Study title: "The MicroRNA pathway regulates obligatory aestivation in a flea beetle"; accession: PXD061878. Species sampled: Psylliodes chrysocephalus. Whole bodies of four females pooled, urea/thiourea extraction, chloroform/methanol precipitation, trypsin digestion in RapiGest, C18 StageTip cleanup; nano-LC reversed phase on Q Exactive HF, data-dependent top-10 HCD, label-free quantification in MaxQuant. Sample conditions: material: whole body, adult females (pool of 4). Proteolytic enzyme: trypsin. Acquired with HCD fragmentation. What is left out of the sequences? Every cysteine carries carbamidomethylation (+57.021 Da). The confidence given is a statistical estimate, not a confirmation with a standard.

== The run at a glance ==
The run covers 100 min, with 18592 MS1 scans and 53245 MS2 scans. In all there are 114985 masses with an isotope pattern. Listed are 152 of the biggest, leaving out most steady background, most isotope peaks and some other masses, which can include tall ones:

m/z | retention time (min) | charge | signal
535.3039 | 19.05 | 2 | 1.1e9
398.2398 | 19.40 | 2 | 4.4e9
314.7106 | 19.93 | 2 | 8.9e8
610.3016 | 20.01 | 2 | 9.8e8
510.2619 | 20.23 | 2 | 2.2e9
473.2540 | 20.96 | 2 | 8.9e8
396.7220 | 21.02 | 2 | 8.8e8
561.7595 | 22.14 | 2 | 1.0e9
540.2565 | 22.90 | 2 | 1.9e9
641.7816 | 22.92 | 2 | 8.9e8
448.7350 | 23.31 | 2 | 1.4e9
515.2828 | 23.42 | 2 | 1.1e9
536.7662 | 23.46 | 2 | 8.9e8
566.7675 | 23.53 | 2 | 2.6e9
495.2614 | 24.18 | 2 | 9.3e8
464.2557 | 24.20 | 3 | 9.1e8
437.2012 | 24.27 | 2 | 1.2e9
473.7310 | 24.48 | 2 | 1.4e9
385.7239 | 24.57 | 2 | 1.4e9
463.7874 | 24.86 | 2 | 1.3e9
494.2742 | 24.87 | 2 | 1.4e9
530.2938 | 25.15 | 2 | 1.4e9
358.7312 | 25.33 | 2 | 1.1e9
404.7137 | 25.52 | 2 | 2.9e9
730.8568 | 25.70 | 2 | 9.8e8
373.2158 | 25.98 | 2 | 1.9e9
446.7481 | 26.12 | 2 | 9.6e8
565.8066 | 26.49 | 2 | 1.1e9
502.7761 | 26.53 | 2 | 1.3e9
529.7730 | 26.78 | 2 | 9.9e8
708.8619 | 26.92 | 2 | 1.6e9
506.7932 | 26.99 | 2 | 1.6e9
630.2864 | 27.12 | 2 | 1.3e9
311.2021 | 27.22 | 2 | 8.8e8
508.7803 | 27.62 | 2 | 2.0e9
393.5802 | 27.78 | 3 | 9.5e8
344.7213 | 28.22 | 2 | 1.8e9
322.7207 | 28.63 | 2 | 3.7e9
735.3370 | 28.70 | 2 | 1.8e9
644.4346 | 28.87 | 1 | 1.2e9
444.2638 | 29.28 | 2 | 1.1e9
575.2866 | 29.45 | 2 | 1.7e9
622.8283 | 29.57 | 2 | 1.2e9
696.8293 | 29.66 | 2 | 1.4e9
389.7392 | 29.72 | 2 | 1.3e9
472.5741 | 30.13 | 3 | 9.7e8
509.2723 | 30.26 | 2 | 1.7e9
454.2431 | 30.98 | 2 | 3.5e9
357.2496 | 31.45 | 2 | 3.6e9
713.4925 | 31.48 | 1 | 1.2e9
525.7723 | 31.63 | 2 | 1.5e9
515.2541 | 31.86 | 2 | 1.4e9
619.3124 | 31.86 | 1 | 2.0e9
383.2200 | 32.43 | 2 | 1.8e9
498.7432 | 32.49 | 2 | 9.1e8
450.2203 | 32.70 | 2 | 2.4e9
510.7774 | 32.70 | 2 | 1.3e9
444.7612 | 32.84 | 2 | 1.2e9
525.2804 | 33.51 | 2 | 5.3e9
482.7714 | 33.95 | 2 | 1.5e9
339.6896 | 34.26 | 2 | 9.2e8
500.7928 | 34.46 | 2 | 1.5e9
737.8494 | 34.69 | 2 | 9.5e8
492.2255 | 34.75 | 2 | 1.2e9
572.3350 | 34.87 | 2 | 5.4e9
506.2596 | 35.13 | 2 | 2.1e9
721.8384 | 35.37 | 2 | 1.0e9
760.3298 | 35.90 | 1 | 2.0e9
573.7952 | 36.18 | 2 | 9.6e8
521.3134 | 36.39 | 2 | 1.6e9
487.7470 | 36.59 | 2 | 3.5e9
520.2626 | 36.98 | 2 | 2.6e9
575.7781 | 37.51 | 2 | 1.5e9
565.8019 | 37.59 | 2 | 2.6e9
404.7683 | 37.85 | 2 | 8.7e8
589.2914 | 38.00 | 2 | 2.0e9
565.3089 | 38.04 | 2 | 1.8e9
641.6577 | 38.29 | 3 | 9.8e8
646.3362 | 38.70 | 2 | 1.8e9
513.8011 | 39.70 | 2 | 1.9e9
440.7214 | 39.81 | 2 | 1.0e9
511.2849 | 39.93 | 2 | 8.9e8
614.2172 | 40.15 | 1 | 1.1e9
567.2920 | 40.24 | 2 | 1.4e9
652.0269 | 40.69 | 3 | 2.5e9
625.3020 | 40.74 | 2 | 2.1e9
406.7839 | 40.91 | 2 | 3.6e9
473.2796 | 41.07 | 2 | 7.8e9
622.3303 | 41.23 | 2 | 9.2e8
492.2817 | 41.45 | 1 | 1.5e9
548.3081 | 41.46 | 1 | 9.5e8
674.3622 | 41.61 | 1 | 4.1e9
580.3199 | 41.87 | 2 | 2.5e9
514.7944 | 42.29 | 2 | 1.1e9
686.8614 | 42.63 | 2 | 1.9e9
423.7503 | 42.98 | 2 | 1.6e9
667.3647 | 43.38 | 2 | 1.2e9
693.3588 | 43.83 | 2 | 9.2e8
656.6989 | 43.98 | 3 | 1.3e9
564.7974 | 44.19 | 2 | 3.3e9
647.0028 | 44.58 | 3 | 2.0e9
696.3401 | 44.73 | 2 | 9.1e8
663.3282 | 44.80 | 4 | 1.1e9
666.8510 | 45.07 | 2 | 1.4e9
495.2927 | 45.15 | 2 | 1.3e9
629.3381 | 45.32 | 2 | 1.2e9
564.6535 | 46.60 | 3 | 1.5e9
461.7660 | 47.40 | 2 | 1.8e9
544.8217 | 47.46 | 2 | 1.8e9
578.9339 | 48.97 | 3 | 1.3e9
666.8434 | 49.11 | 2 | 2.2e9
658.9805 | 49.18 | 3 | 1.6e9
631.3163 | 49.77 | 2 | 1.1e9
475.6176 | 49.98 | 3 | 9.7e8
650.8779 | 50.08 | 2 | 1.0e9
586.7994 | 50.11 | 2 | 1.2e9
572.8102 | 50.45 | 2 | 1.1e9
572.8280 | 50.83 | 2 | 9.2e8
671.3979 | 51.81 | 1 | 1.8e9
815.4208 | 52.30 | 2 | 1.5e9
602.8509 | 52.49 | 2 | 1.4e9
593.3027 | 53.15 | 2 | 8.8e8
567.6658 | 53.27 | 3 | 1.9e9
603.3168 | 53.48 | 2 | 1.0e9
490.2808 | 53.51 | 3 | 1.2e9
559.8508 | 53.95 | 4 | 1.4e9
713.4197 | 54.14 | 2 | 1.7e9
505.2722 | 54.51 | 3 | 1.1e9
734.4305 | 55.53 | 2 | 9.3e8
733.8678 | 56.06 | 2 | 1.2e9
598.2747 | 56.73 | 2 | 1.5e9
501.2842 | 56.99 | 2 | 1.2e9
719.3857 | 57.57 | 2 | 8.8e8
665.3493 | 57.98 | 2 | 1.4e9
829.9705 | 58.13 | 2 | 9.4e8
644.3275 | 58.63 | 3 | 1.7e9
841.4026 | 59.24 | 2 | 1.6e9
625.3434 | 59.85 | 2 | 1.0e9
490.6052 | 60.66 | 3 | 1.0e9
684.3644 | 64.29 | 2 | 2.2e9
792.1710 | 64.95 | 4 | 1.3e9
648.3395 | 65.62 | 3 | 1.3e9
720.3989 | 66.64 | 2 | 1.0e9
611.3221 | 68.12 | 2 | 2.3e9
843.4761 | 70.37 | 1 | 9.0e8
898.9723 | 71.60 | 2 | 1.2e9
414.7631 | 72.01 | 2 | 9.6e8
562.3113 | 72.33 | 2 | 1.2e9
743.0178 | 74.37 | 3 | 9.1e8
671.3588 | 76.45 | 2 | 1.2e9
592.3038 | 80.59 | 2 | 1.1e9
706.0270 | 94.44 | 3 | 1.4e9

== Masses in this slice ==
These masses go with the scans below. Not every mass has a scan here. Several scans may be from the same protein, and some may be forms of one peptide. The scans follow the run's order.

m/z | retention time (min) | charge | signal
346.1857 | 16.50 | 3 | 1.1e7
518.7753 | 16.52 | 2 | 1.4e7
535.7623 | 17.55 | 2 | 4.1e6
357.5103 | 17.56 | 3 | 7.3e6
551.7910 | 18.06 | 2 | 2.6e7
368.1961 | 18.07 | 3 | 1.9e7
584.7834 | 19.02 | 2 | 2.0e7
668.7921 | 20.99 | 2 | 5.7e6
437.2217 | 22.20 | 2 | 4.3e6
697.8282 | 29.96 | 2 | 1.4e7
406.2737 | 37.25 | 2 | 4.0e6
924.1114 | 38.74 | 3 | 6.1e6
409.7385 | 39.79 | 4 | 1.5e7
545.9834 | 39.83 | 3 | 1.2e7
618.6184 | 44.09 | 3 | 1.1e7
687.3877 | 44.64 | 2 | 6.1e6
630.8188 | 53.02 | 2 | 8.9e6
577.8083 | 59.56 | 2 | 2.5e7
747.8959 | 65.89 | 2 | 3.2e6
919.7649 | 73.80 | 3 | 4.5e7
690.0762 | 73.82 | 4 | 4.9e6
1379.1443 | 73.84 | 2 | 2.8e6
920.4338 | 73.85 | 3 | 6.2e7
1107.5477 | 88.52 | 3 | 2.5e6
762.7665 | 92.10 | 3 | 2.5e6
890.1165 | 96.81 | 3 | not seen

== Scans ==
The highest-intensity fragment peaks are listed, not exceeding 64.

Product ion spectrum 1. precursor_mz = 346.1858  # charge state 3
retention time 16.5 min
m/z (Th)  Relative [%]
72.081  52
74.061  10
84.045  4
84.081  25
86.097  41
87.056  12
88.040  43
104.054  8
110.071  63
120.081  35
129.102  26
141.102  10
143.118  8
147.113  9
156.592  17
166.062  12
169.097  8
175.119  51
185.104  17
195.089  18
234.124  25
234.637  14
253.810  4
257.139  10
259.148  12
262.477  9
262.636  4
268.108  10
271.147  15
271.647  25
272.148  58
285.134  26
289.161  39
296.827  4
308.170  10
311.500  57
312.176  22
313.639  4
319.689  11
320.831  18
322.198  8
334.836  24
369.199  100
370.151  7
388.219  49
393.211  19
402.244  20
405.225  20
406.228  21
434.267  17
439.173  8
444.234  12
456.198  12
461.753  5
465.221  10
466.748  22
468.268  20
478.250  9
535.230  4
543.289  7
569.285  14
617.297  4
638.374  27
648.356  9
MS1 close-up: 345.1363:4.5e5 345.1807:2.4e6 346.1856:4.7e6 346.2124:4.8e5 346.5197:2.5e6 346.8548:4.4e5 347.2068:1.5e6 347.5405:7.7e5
Proposed sequence: NFHGLVGHR
Estimated confidence: confident
Protein: Protein disulfide-isomerase (PSYICH_LOCUS4166, A0A9P0CMB4)
Annotation:
mz,ion
369.199,y3
110.071,immonium H
72.081,immonium V
175.119,y1
388.219,y7^2+
86.097,immonium L/I
120.081,immonium F
638.374,y6
285.134,FH internal
234.124,a2
312.176,y2
468.268,y4
195.089,HG internal
156.592,y2^2+
185.104,y3^2+
569.285,b5
234.637,y4^2+
259.148,y7^3+
87.056,a1
456.198,b4
319.689,y6^2+
257.139,FH-CO internal
308.170,y8^3+
439.173,b4-NH3
461.753,y8^2+

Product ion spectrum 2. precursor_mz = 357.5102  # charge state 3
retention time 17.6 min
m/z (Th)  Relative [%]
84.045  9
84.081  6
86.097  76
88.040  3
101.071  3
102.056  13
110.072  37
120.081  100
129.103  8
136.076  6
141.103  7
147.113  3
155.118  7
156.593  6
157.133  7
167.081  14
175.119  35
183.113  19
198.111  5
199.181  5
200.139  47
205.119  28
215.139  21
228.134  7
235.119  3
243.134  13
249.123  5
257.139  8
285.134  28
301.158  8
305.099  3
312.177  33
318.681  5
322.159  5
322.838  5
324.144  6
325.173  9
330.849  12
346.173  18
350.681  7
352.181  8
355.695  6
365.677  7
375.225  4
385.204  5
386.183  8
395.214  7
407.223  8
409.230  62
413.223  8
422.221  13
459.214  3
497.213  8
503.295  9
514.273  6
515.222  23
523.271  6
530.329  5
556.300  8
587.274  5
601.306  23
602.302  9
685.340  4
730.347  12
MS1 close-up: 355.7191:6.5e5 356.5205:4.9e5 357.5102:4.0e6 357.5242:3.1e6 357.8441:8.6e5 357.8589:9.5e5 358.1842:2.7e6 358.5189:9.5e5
Proposed sequence: HFTEFPHR
Estimated confidence: confident
Protein: Galectin domain-containing protein (PSYICH_LOCUS11482, A0A9P0D2P2)
Annotation:
mz,ion
120.081,immonium F
409.230,y3
110.072,immonium H
175.119,y1
312.177,y2
285.134,b2
205.119,y3^2+
515.222,b4
102.056,immonium E
84.045,immonium E-H2O
386.183,b3
556.300,y4
257.139,a2
497.213,b4-H2O
156.593,y2^2+
249.123,FT internal
685.340,y5
235.119,PH internal
Likely also present: NILESTTHR, 3+, precursor 357.52. Ions: b2 228.134, y3 413.223, y4 514.273, y5 601.306, y6 730.347

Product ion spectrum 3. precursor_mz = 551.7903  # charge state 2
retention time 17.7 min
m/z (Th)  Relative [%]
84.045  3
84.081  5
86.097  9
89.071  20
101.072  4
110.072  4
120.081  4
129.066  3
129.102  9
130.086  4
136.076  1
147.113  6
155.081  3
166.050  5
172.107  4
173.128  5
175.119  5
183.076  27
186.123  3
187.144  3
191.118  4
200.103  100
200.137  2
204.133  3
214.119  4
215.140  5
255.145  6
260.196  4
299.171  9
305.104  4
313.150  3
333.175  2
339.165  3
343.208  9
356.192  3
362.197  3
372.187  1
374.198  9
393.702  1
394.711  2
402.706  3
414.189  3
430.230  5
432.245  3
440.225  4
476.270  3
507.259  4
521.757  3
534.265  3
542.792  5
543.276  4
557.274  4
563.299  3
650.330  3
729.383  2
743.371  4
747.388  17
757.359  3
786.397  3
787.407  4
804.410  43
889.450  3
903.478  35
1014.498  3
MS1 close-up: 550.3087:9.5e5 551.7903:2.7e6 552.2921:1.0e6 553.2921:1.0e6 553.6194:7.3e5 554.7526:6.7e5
Proposed sequence: AQVGPSSSELK
Estimated confidence: confident
Protein: Protein disulfide-isomerase (PSYICH_LOCUS4166, A0A9P0CMB4)
Annotation:
mz,ion
200.103,b2
804.410,y8
903.478,y9
183.076,b2-NH3
747.388,y7
299.171,b3
129.102,y1-H2O
86.097,immonium L/I
374.198,y7^2+
147.113,y1
84.081,immonium K-NH3
101.072,immonium Q
172.107,a2
130.086,y1-NH3
543.276,prec-NH3^2+
260.196,y2
786.397,y8-H2O
155.081,GP internal
339.165,b4-NH3
402.706,y8^2+
476.270,y4
356.192,b4
563.299,y5
84.045,immonium E-H2O
650.330,y6
729.383,y7-H2O
393.702,y8-H2O^2+

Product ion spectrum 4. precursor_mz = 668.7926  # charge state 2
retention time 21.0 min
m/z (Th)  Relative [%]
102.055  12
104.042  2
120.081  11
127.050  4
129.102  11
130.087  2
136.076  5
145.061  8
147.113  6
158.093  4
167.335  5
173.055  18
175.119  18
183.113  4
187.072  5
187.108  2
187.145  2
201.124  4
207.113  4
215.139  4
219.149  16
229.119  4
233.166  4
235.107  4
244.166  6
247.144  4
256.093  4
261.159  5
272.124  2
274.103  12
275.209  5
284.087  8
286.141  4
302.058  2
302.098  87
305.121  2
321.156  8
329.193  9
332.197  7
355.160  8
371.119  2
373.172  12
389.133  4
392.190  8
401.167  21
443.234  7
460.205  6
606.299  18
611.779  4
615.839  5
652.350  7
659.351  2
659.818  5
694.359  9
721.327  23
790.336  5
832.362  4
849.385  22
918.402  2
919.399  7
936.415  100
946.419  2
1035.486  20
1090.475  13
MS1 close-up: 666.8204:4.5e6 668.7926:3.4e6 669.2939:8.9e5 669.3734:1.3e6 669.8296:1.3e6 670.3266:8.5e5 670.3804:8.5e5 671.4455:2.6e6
Proposed sequence: N(deam)GEVSQDYNGPR
Estimated confidence: confident
Protein: Protein disulfide-isomerase (PSYICH_LOCUS4166, A0A9P0CMB4)
Annotation:
mz,ion
936.415,y8
302.098,b3
721.327,y6
849.385,y7
401.167,b4
1035.486,y9
175.119,y1
173.055,b2
606.299,y5
102.055,immonium E
373.172,a4
274.103,a3
329.193,y3
145.061,a2
284.087,b3-H2O
443.234,y4
919.399,y8-NH3
136.076,immonium Y
187.072,GE internal
832.362,y7-NH3
201.124,EV-CO internal
286.141,GEV internal
229.119,EV internal
158.093,y1-NH3
918.402,y8-H2O
187.108,VS internal

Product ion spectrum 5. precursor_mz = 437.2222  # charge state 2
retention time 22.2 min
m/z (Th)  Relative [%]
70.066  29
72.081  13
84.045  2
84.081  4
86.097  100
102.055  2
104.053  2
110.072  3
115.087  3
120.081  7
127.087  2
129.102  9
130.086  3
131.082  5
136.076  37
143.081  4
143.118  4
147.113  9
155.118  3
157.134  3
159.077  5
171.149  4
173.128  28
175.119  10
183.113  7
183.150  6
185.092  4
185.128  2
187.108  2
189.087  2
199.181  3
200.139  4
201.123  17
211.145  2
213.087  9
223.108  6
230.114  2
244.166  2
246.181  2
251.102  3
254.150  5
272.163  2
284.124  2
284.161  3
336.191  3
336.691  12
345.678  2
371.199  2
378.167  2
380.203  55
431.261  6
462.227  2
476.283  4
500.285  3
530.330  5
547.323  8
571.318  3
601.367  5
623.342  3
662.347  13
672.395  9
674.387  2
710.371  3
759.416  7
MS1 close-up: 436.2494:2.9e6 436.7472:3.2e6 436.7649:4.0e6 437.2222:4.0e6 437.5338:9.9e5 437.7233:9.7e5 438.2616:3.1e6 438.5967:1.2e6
Proposed sequence: YSVDYVK
Estimated confidence: possible
Protein: Protein disulfide-isomerase (PSYICH_LOCUS4166, A0A9P0CMB4), if the peptide is right
Annotation:
mz,ion
136.076,immonium Y
72.081,immonium V
129.102,y1-H2O
147.113,y1
223.108,a2
84.081,immonium K-NH3
130.086,y1-NH3
251.102,b2
710.371,y6
623.342,y5
246.181,y2

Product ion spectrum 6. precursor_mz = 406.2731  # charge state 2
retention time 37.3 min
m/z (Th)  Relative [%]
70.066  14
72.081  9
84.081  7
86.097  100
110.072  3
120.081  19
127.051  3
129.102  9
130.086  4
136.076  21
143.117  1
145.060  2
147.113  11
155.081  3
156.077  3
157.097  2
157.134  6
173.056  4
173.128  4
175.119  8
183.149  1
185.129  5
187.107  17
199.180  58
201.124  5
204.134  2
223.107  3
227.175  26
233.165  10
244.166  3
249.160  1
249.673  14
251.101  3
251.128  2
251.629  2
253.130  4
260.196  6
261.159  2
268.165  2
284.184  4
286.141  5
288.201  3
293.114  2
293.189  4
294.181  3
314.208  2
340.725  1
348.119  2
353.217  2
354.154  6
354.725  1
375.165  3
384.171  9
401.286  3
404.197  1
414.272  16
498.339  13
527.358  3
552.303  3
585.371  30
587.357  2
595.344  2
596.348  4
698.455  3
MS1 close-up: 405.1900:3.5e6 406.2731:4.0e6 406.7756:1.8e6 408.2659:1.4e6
Proposed sequence: LLSPILR
Estimated confidence: confident
Protein: Nuclear pore membrane glycoprotein 210 (PSYICH_LOCUS1502, A0A9P0G5D1)
Annotation:
mz,ion
86.097,immonium L/I
199.180,a2
585.371,y5
227.175,b2
249.673,y4^2+
70.066,immonium P
498.339,y4
175.119,y1
201.124,LS internal
173.128,LS-CO internal
284.184,y5-H2O^2+
293.189,y5^2+
401.286,y3
698.455,y6
288.201,y2
314.208,b3
340.725,y6-H2O^2+

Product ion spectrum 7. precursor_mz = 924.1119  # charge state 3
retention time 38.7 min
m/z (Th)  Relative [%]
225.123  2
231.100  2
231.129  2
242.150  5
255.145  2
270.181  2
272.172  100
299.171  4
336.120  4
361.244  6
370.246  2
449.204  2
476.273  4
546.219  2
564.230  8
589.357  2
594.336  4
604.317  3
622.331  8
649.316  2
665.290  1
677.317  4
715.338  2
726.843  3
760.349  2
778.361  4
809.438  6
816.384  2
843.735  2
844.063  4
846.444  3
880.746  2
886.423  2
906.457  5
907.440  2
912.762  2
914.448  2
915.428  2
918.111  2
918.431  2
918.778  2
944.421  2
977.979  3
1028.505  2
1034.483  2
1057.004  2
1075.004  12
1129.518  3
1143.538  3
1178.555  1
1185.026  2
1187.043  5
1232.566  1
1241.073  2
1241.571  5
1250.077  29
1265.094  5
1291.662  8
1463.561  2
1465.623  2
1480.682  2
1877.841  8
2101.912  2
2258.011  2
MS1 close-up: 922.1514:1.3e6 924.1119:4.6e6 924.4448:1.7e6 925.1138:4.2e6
Proposed sequence: IQGVSHPEADRFDINFQTGPSSDPR
Estimated confidence: probable
Protein: Galectin domain-containing protein (PSYICH_LOCUS11482, A0A9P0D2P2)
Annotation:
mz,ion
272.172,y2
1250.077,b23^2+
1075.004,y19^2+
622.331,b6
1265.094,y23^2+
242.150,b2
1187.043,y21^2+
1241.571,b23-NH3^2+
299.171,b3
844.063,y23^3+ 13C
594.336,a6
977.979,b17^2+
726.843,b13^2+
604.317,b6-H2O
1143.538,y20^2+
1241.073,b23-H2O^2+
816.384,y8
255.145,y2-NH3
1034.483,b10
225.123,b2-NH3
1028.505,b18^2+
918.431,prec-NH3^3+
843.735,y23^3+
918.111,prec-H2O^3+
715.338,y7
1057.004,b19^2+

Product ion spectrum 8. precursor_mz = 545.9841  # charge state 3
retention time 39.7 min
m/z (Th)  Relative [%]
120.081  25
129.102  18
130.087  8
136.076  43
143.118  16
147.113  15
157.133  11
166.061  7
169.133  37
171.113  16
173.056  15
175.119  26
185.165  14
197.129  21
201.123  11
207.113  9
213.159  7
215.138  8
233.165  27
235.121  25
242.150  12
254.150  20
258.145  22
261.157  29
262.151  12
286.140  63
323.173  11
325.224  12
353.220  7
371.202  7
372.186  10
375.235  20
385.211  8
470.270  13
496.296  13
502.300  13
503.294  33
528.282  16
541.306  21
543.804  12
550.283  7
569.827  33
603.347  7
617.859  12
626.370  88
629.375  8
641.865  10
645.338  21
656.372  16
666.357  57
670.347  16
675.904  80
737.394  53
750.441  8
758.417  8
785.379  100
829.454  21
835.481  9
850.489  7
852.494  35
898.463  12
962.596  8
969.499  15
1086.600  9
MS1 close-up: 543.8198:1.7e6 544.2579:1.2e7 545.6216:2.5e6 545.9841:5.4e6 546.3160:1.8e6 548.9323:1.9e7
Proposed sequence: DGLVLFRPVHLQNK
Estimated confidence: confident
Protein: Protein disulfide-isomerase (PSYICH_LOCUS4166, A0A9P0CMB4)
Annotation:
mz,ion
626.370,y10^2+
675.904,y11^2+
286.140,b3
569.827,y9^2+
261.157,y2
120.081,immonium F
258.145,a3
129.102,y1-H2O
147.113,y1
173.056,b2
496.296,y8^2+
502.300,y4
617.859,y10-NH3^2+
372.186,y3-NH3
835.481,y7
385.211,b4
130.087,y1-NH3
371.202,y3-H2O
Likely also present: RIEAAEDIAYQLSR, 3+, precursor 545.62. Ions: y1 175.119, y2 262.151, y3 375.235, b4 470.270, y4 503.294, b5 541.306, y5 666.357, y6 737.394, b7 785.379, b8 898.463, b9 969.499

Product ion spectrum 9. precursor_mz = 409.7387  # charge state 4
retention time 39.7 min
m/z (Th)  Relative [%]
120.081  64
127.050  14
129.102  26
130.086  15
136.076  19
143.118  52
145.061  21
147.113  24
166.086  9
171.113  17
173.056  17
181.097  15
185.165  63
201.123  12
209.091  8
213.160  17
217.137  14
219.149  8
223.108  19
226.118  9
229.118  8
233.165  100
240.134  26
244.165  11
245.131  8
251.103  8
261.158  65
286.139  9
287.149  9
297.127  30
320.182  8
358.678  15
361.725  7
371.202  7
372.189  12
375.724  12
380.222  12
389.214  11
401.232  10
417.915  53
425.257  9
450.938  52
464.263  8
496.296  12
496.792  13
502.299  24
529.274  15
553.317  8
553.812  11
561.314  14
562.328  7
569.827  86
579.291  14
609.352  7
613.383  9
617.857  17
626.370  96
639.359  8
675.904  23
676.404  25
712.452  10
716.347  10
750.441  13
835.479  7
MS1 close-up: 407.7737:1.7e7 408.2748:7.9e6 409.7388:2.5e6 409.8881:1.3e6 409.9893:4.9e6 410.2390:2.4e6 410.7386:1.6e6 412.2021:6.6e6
The same neutral mass as scan 8, in a different charge state and at about the same time. The peaks in common include scan 8's y1, y2, y4, y7, y8^2+, y9^2+, y10^2+ and y11^2+.
Proposed sequence: DGLVLFRPVHLQNK
Estimated confidence: confident
Protein: Protein disulfide-isomerase (PSYICH_LOCUS4166, A0A9P0CMB4)
Annotation:
mz,ion
626.370,y10^2+
569.827,y9^2+
261.158,y2
120.081,immonium F
185.165,LV-CO internal
417.915,y10^3+
450.938,y11^3+
143.118,GL-CO internal
129.102,y1-H2O
676.404,y11^2+ 13C
502.299,y4
147.113,y1
675.904,y11^2+
145.061,a2
213.160,LV internal
173.056,b2
617.857,y10-NH3^2+
171.113,GL internal
130.086,y1-NH3
561.314,y9-NH3^2+
496.296,y8^2+
372.189,y3-NH3
380.222,y9^3+
389.214,y3
401.232,b7^2+
286.139,b3
639.359,y5
320.182,y5^2+
371.202,y3-H2O
835.479,y7

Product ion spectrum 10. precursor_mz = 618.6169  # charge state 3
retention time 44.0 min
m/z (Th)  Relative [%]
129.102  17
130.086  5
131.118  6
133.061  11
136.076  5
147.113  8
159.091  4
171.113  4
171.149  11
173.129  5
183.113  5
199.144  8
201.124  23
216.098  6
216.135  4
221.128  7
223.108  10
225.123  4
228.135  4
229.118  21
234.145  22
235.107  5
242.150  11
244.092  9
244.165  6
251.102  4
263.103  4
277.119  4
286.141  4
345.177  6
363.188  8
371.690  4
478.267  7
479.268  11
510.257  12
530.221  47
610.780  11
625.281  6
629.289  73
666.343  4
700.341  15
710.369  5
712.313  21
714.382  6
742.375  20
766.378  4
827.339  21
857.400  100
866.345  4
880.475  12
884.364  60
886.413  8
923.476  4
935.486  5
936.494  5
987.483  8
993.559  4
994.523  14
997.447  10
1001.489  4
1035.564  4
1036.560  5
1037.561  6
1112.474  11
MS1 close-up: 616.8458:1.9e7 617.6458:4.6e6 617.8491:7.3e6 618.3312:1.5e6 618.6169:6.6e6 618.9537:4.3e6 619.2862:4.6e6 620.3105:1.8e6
Proposed sequence: REEDVLDLGDSDFESK
Estimated confidence: confident
Protein: Protein disulfide-isomerase (PSYICH_LOCUS4166, A0A9P0CMB4)
Annotation:
mz,ion
857.400,b7
629.289,b5
884.364,y8
530.221,b4
201.124,LD-CO internal
234.145,y2
229.118,LD internal
712.313,y6
827.339,y7
742.375,b6
129.102,y1-H2O
510.257,y4
1112.474,y10
997.447,y9
147.113,y1
363.188,y3
714.382,a6
345.177,y3-H2O
625.281,y5
130.086,y1-NH3
235.107,DF-CO internal
277.119,FE internal
866.345,y8-H2O
171.113,LG internal
216.135,y2-H2O
263.103,DF internal
371.690,b6^2+
286.141,DLG internal

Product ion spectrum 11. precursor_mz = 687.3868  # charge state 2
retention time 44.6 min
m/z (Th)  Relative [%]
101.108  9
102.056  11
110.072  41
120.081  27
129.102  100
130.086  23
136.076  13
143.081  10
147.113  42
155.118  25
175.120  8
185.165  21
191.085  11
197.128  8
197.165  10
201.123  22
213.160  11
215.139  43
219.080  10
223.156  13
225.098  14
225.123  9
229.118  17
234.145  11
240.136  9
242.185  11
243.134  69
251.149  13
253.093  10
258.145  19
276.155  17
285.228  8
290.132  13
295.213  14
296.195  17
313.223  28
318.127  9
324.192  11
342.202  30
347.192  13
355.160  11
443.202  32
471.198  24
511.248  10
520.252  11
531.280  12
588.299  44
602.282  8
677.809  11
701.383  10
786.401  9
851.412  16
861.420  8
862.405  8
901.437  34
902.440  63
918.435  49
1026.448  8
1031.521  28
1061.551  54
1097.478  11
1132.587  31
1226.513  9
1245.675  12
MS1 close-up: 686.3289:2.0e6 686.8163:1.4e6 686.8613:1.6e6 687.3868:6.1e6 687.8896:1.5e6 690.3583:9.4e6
Proposed sequence: KLAPIFDELAEK
Estimated confidence: confident
Protein: Protein disulfide-isomerase (PSYICH_LOCUS4166, A0A9P0CMB4)
Annotation:
mz,ion
129.102,y1-H2O
1061.551,y9
147.113,y1
1132.587,y10
313.223,b3
120.081,immonium F
130.086,y1-NH3
258.145,y2-H2O
296.195,b3-NH3
276.155,y2
851.412,y7
295.213,b3-H2O
347.192,y3
1245.675,y11
531.280,y9^2+
242.185,b2
102.056,immonium E
101.108,a1
602.282,PIFDE internal
285.228,a3
Likely also present: ELVIGCLPQESK, 2+, precursor 686.86. Ions: y2 234.145, b2 243.134, b3 342.202, y5 588.299, y6 701.383, y8 918.435, y9 1031.521

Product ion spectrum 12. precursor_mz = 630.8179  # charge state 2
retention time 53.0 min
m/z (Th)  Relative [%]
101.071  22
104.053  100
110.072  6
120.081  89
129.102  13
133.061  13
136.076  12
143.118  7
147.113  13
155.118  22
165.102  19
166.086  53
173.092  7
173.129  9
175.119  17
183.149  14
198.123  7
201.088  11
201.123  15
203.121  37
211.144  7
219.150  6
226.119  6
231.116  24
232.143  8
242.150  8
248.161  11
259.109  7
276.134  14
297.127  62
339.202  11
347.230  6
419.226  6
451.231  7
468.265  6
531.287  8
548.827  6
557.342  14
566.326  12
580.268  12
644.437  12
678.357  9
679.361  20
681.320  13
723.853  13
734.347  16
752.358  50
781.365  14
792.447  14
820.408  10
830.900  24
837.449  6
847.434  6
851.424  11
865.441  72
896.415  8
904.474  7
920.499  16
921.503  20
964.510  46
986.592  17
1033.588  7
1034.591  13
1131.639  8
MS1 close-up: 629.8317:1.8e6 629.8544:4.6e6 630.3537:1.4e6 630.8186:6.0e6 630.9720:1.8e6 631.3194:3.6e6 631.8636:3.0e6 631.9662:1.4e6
Proposed sequence: IAEHETALVMF
Estimated confidence: confident
Protein: Protein disulfide-isomerase (PSYICH_LOCUS4166, A0A9P0CMB4)
Annotation:
mz,ion
104.053,immonium M
120.081,immonium F
865.441,b8
297.127,y2
166.086,y1
752.358,b7
964.510,b9
203.121,VM-CO internal
231.116,VM internal
734.347,b7-H2O
681.320,b6
580.268,b5
201.088,AE internal
173.092,TA internal
451.231,b4
837.449,a8
847.434,b8-H2O
110.072,immonium H

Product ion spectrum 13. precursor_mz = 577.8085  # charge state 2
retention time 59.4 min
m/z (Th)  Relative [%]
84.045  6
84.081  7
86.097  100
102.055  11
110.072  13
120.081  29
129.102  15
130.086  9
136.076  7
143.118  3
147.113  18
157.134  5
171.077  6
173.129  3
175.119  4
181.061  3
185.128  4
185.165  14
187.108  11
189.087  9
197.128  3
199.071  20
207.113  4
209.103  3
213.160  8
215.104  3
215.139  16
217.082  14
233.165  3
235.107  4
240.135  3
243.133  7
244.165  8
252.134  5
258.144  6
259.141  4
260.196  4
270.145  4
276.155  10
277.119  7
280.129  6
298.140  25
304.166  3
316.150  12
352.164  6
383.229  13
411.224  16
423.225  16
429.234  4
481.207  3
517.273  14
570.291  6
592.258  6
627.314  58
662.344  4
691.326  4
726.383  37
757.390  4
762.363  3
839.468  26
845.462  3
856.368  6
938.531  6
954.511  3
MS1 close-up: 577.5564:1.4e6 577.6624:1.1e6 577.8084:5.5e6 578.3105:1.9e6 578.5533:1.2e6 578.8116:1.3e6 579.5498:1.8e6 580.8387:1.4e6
Proposed sequence: ESVLVGFFEK
Estimated confidence: confident
Protein: Protein disulfide-isomerase (PSYICH_LOCUS4166, A0A9P0CMB4)
Annotation:
mz,ion
86.097,immonium L/I
627.314,y5
726.383,y6
120.081,immonium F
839.468,y7
298.140,b3-H2O
199.071,b2-H2O
147.113,y1
411.224,b4-H2O
423.225,y3
129.102,y1-H2O
185.165,VL-CO internal
217.082,b2
316.150,b3
102.055,a1
187.108,SV internal
276.155,y2
130.086,y1-NH3
189.087,a2
213.160,VL internal
277.119,FE internal
84.081,immonium K-NH3
938.531,y8
352.164,GFF internal
570.291,y4
258.144,y2-H2O
84.045,immonium E-H2O
429.234,b4
481.207,GFFE internal
304.166,VGF internal

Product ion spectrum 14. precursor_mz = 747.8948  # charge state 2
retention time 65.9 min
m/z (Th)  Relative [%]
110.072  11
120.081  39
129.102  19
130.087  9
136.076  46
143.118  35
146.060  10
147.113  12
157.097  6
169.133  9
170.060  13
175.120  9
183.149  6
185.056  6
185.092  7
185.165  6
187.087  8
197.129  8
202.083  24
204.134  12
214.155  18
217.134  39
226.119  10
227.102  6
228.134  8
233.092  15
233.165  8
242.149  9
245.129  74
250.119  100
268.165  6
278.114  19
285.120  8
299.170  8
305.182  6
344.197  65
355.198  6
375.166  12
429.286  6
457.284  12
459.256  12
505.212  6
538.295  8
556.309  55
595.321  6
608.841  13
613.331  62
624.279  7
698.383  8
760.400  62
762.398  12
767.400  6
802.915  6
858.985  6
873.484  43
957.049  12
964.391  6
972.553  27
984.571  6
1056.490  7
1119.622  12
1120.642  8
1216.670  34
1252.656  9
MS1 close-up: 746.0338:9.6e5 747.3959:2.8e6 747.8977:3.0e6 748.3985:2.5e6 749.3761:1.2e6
Proposed sequence: NYPFVIFGPPGTGK picked at isotope +1
Estimated confidence: confident
Protein: RNA helicase (PSYICH_LOCUS8010, A0A9P0CRX5)
Annotation:
mz,ion
250.119,a2
245.129,PF internal
344.197,y4-H2O
613.331,y7
760.400,y8
556.309,y6
136.076,immonium Y
873.484,y9
120.081,immonium F
217.134,PF-CO internal
1216.670,y12
972.553,y10
278.114,b2
129.102,y1-H2O
608.841,y12^2+
375.166,b3
147.113,y1
1119.622,y11
459.256,y5
204.134,y2
457.284,PFVI internal
130.087,y1-NH3
538.295,y6-H2O
595.321,y7-H2O
305.182,y3
505.212,b4-NH3

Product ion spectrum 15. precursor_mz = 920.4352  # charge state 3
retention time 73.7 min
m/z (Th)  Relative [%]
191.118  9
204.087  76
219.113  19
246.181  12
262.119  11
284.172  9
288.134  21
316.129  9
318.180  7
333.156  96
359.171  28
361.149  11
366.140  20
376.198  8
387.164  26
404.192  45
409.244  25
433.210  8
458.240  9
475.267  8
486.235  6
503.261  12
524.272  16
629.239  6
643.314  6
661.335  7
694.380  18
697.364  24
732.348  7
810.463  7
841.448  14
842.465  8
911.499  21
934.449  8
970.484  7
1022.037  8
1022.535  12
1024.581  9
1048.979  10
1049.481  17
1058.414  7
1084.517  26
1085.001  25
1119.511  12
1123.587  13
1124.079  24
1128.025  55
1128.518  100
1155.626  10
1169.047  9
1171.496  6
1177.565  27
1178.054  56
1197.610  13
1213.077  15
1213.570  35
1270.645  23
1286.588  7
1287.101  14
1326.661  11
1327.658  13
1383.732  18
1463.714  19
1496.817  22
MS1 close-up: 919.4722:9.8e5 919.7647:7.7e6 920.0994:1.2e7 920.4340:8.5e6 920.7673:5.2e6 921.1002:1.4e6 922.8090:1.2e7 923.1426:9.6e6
Proposed sequence: ANFAVSANDEFQHELNEFGLDYVK picked at isotope +2
Estimated confidence: probable
Other possibilities: ANFAVSAN(deam)DEFQHELNEFGLDYVK picked at isotope +1 (unlikely)
Protein: Protein disulfide-isomerase (PSYICH_LOCUS4166, A0A9P0CMB4)
Annotation (top candidate):
mz,ion
1128.518,y19^2+ 13C
333.156,b3
1128.025,y19^2+
404.192,b4
1213.570,y21^2+ 13C
1177.565,y20^2+
387.164,b4-NH3
1084.517,y9
409.244,y3
219.113,FA internal
1463.714,y12
694.380,y6
1049.481,y17^2+ 13C
524.272,y4
1213.077,y21^2+
841.448,y7
1197.610,y10
1327.658,y11 13C
246.181,y2
503.261,b5
1119.511,y19-NH3^2+
1326.661,y11
262.119,NF internal
1048.979,y17^2+
316.129,b3-NH3
191.118,FA-CO internal
1169.047,y20-NH3^2+
433.210,FGLD internal
934.449,y15^2+
376.198,a4
475.267,a5
1286.588,y22^2+
970.484,y8
661.335,b7
732.348,y12^2+
318.180,FAV internal
486.235,b5-NH3
643.314,b7-H2O

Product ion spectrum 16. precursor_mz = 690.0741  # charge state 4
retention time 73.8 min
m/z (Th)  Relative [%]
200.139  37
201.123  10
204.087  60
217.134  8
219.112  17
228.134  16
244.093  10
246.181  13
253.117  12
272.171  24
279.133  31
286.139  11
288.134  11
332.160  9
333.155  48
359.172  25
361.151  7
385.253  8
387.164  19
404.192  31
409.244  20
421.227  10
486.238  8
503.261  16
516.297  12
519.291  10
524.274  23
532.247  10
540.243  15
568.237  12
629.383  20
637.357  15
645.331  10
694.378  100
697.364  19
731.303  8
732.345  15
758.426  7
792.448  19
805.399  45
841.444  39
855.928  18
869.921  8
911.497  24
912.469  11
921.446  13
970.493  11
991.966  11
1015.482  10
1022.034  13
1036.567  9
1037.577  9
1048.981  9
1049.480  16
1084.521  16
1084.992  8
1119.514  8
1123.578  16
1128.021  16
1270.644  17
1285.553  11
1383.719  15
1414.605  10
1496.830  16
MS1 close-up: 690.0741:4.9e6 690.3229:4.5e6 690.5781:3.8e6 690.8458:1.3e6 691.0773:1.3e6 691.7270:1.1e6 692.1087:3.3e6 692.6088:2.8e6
Proposed sequence: ANFAVSANDEFQHELNEFGLDYVK
Estimated confidence: confident
Protein: Protein disulfide-isomerase (PSYICH_LOCUS4166, A0A9P0CMB4)
Annotation:
mz,ion
694.378,y6
333.155,b3
841.444,y7
404.192,b4
524.274,y4
409.244,y3
387.164,b4-NH3
1128.021,y19^2+
1084.521,y9
503.261,b5
1049.480,y17^2+ 13C
637.357,y5
246.181,y2
286.139,GLD internal
970.493,y8
991.966,y16^2+
421.227,y7^2+
1414.605,b13-NH3
1048.981,y17^2+
869.921,y14^2+
486.238,b5-NH3
1119.514,y19-NH3^2+

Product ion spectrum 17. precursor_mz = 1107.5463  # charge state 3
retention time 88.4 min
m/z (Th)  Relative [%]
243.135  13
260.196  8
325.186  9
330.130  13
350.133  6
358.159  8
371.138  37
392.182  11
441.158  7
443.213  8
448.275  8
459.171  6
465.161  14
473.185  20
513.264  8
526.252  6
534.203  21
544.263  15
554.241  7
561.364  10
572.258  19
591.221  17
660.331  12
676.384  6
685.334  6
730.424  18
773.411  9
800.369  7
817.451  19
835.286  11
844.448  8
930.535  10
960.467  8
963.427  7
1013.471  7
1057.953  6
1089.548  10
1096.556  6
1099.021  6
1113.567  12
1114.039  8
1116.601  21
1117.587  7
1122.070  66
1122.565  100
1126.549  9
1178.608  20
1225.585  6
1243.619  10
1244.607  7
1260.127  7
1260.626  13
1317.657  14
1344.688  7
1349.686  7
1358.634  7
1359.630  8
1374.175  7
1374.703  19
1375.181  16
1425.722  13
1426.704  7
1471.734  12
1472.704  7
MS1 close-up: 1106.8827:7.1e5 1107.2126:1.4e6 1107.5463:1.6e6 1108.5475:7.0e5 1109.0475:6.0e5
Proposed sequence: LEDDVLDYLPNLSNFVLDHSEVDDISTLK picked at isotope +2
Estimated confidence: probable
Protein: TIR domain-containing protein (PSYICH_LOCUS14673, A0A9P0D9L3)
Annotation:
mz,ion
1122.565,y20^2+ 13C
1122.070,y20^2+
473.185,b4
1178.608,y21^2+
572.258,b5
544.263,a5
1317.657,y23^2+
330.130,DDV internal
243.135,b2
1260.626,y22^2+ 13C
1471.734,y13
1113.567,y20-NH3^2+
392.182,LDY internal
1243.619,y11
561.364,y5
1089.548,y10-NH3
773.411,y7-H2O
325.186,LPN internal
443.213,DDVL internal
358.159,b3
448.275,y4
1359.630,y12 13C
260.196,y2
1358.634,y12
963.427,b8
1374.175,y24^2+
1472.704,y26-NH3^2+
554.241,b5-H2O
800.369,b7
1260.127,y22^2+
685.334,b6
459.171,EDDV internal
1225.585,y11-H2O
676.384,y6

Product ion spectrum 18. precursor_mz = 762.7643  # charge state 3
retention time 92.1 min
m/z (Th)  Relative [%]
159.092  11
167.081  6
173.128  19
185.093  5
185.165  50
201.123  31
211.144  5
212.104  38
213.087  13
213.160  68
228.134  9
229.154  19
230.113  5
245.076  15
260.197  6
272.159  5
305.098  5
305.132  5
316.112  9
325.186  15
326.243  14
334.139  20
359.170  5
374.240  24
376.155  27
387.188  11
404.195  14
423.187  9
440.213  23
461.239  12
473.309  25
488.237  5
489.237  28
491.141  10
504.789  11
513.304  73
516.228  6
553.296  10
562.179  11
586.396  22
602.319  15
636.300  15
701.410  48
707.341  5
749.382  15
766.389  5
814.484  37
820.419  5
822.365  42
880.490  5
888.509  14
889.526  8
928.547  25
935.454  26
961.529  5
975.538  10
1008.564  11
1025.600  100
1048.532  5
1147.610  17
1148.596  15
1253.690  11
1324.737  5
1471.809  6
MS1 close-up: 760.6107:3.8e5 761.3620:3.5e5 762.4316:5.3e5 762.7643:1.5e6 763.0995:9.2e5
Proposed sequence: LVLPDYLFADLPNLDIVNLK picked at isotope +1
Estimated confidence: confident
Protein: TIR domain-containing protein (PSYICH_LOCUS14673, A0A9P0D9L3)
Annotation:
mz,ion
1025.600,y9
513.304,y9^2+
213.160,b2
185.165,a2
701.410,y6
212.104,PN internal
814.484,b7
489.237,LPDY internal
473.309,y4
928.547,y8
374.240,y3
440.213,DLPN internal
586.396,y5
334.139,FAD internal
1147.610,b10
325.186,LPN internal
636.300,PDYLF internal
326.243,b3
213.087,PD internal
1253.690,y11
1008.564,y9-NH3
504.789,y9-NH3^2+
553.296,PNLDI internal
228.134,NL internal
260.197,y2
1471.809,b13
707.341,PDYLFA internal
1324.737,y12
961.529,b8
185.093,PD-CO internal
211.144,LP internal

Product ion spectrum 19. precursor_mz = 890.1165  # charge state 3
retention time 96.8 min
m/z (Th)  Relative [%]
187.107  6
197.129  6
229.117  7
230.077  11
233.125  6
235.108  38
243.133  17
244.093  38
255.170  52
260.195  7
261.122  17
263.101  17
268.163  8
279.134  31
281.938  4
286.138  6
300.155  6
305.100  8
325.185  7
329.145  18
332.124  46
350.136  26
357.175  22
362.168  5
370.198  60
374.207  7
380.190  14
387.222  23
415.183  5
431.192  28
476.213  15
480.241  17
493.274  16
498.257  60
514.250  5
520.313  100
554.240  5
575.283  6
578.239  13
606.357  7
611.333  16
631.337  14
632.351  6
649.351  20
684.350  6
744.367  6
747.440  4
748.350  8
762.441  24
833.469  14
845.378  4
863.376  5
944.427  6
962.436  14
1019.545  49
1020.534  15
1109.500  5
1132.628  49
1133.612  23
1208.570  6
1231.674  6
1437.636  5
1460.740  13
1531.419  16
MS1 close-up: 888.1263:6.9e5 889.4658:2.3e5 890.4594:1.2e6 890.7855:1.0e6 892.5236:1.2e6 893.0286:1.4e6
Proposed sequence: DFSVEGLDVFVNDVLEGALEPYLK
Estimated confidence: confident
Protein: Protein disulfide-isomerase (PSYICH_LOCUS4166, A0A9P0CMB4)
Annotation:
mz,ion
520.313,y4
1019.545,y9
1132.628,y10
332.124,b3-H2O
235.108,a2
431.192,b4-H2O
350.136,b3
762.441,y6
649.351,y5
329.145,VND internal
263.101,b2
243.133,LE internal
261.122,PY internal
476.213,FVND internal
631.337,y5-H2O
962.436,b9
833.469,y7
578.239,b5
1460.740,y13
230.077,ND internal
748.350,b7
229.117,VE internal
260.195,y2
374.207,PYL internal
325.185,y5^2+
187.107,SV internal
1231.674,y11
233.125,PY-CO internal
944.427,b9-H2O
300.155,EGL internal
286.138,VEG internal
1208.570,b11
1109.500,b10
863.376,b8
1437.636,b13
362.168,DVF internal
845.378,b8-H2O

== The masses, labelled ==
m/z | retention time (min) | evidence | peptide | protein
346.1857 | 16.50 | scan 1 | NFHGLVGHR | Protein disulfide-isomerase (A0A9P0CMB4)
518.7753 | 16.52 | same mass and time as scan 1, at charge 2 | NFHGLVGHR | Protein disulfide-isomerase (A0A9P0CMB4)
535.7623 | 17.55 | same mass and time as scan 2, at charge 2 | HFTEFPHR | Galectin domain-containing protein (A0A9P0D2P2)
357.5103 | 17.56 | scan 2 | HFTEFPHR | Galectin domain-containing protein (A0A9P0D2P2)
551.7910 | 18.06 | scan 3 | AQVGPSSSELK | Protein disulfide-isomerase (A0A9P0CMB4)
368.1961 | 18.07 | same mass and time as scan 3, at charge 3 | AQVGPSSSELK | Protein disulfide-isomerase (A0A9P0CMB4)
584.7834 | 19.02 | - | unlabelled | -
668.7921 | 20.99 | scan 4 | N(deam)GEVSQDYNGPR | Protein disulfide-isomerase (A0A9P0CMB4)
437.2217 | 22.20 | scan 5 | YSVDYVK (uncertain) | Protein disulfide-isomerase (A0A9P0CMB4), if the peptide is right
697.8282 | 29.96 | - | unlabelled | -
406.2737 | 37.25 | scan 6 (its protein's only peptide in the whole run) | LLSPILR | Nuclear pore membrane glycoprotein 210 (A0A9P0G5D1) (rests on one peptide)
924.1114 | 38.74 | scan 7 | IQGVSHPEADRFDINFQTGPSSDPR | Galectin domain-containing protein (A0A9P0D2P2)
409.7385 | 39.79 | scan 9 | DGLVLFRPVHLQNK | Protein disulfide-isomerase (A0A9P0CMB4)
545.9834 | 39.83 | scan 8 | DGLVLFRPVHLQNK | Protein disulfide-isomerase (A0A9P0CMB4)
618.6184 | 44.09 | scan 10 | REEDVLDLGDSDFESK | Protein disulfide-isomerase (A0A9P0CMB4)
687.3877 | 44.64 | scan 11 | KLAPIFDELAEK | Protein disulfide-isomerase (A0A9P0CMB4)
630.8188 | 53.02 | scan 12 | IAEHETALVMF | Protein disulfide-isomerase (A0A9P0CMB4)
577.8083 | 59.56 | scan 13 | ESVLVGFFEK | Protein disulfide-isomerase (A0A9P0CMB4)
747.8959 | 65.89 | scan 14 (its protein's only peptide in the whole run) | NYPFVIFGPPGTGK picked at isotope +1 | RNA helicase (A0A9P0CRX5) (rests on one peptide)
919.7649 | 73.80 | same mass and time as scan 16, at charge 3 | ANFAVSANDEFQHELNEFGLDYVK | Protein disulfide-isomerase (A0A9P0CMB4)
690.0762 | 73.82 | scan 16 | ANFAVSANDEFQHELNEFGLDYVK | Protein disulfide-isomerase (A0A9P0CMB4)
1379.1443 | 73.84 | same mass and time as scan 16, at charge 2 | ANFAVSANDEFQHELNEFGLDYVK | Protein disulfide-isomerase (A0A9P0CMB4)
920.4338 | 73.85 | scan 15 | ANFAVSANDEFQHELNEFGLDYVK picked at isotope +2 | Protein disulfide-isomerase (A0A9P0CMB4)
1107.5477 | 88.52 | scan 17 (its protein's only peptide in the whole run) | LEDDVLDYLPNLSNFVLDHSEVDDISTLK picked at isotope +2 | TIR domain-containing protein (A0A9P0D9L3) (rests on one peptide)
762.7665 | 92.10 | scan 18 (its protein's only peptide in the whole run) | LVLPDYLFADLPNLDIVNLK picked at isotope +1 | TIR domain-containing protein (A0A9P0D9L3) (rests on one peptide)
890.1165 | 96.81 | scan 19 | DFSVEGLDVFVNDVLEGALEPYLK | Protein disulfide-isomerase (A0A9P0CMB4)

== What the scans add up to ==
- Scans 1, 3, 4, 8, 9, 10, 11, 12, 13, 15, 16 and 19: 10 peptides of Protein disulfide-isomerase (PSYICH_LOCUS4166, A0A9P0CMB4). These scans cover residues 19-45, 105-116, 127-137, 151-160, 197-210, 234-242, 288-311, 331-354 and 399-410 of its 491 residues. Scan 5 may belong here too.
- Scans 2 and 7: 2 peptides of Galectin domain-containing protein (PSYICH_LOCUS11482, A0A9P0D2P2). These scans cover residues 28-52 and 114-121 of its 673 residues.
- Scans 17 and 18: 2 peptides of TIR domain-containing protein (PSYICH_LOCUS14673, A0A9P0D9L3). These scans cover residues 153-181 and 293-312 of its 1030 residues.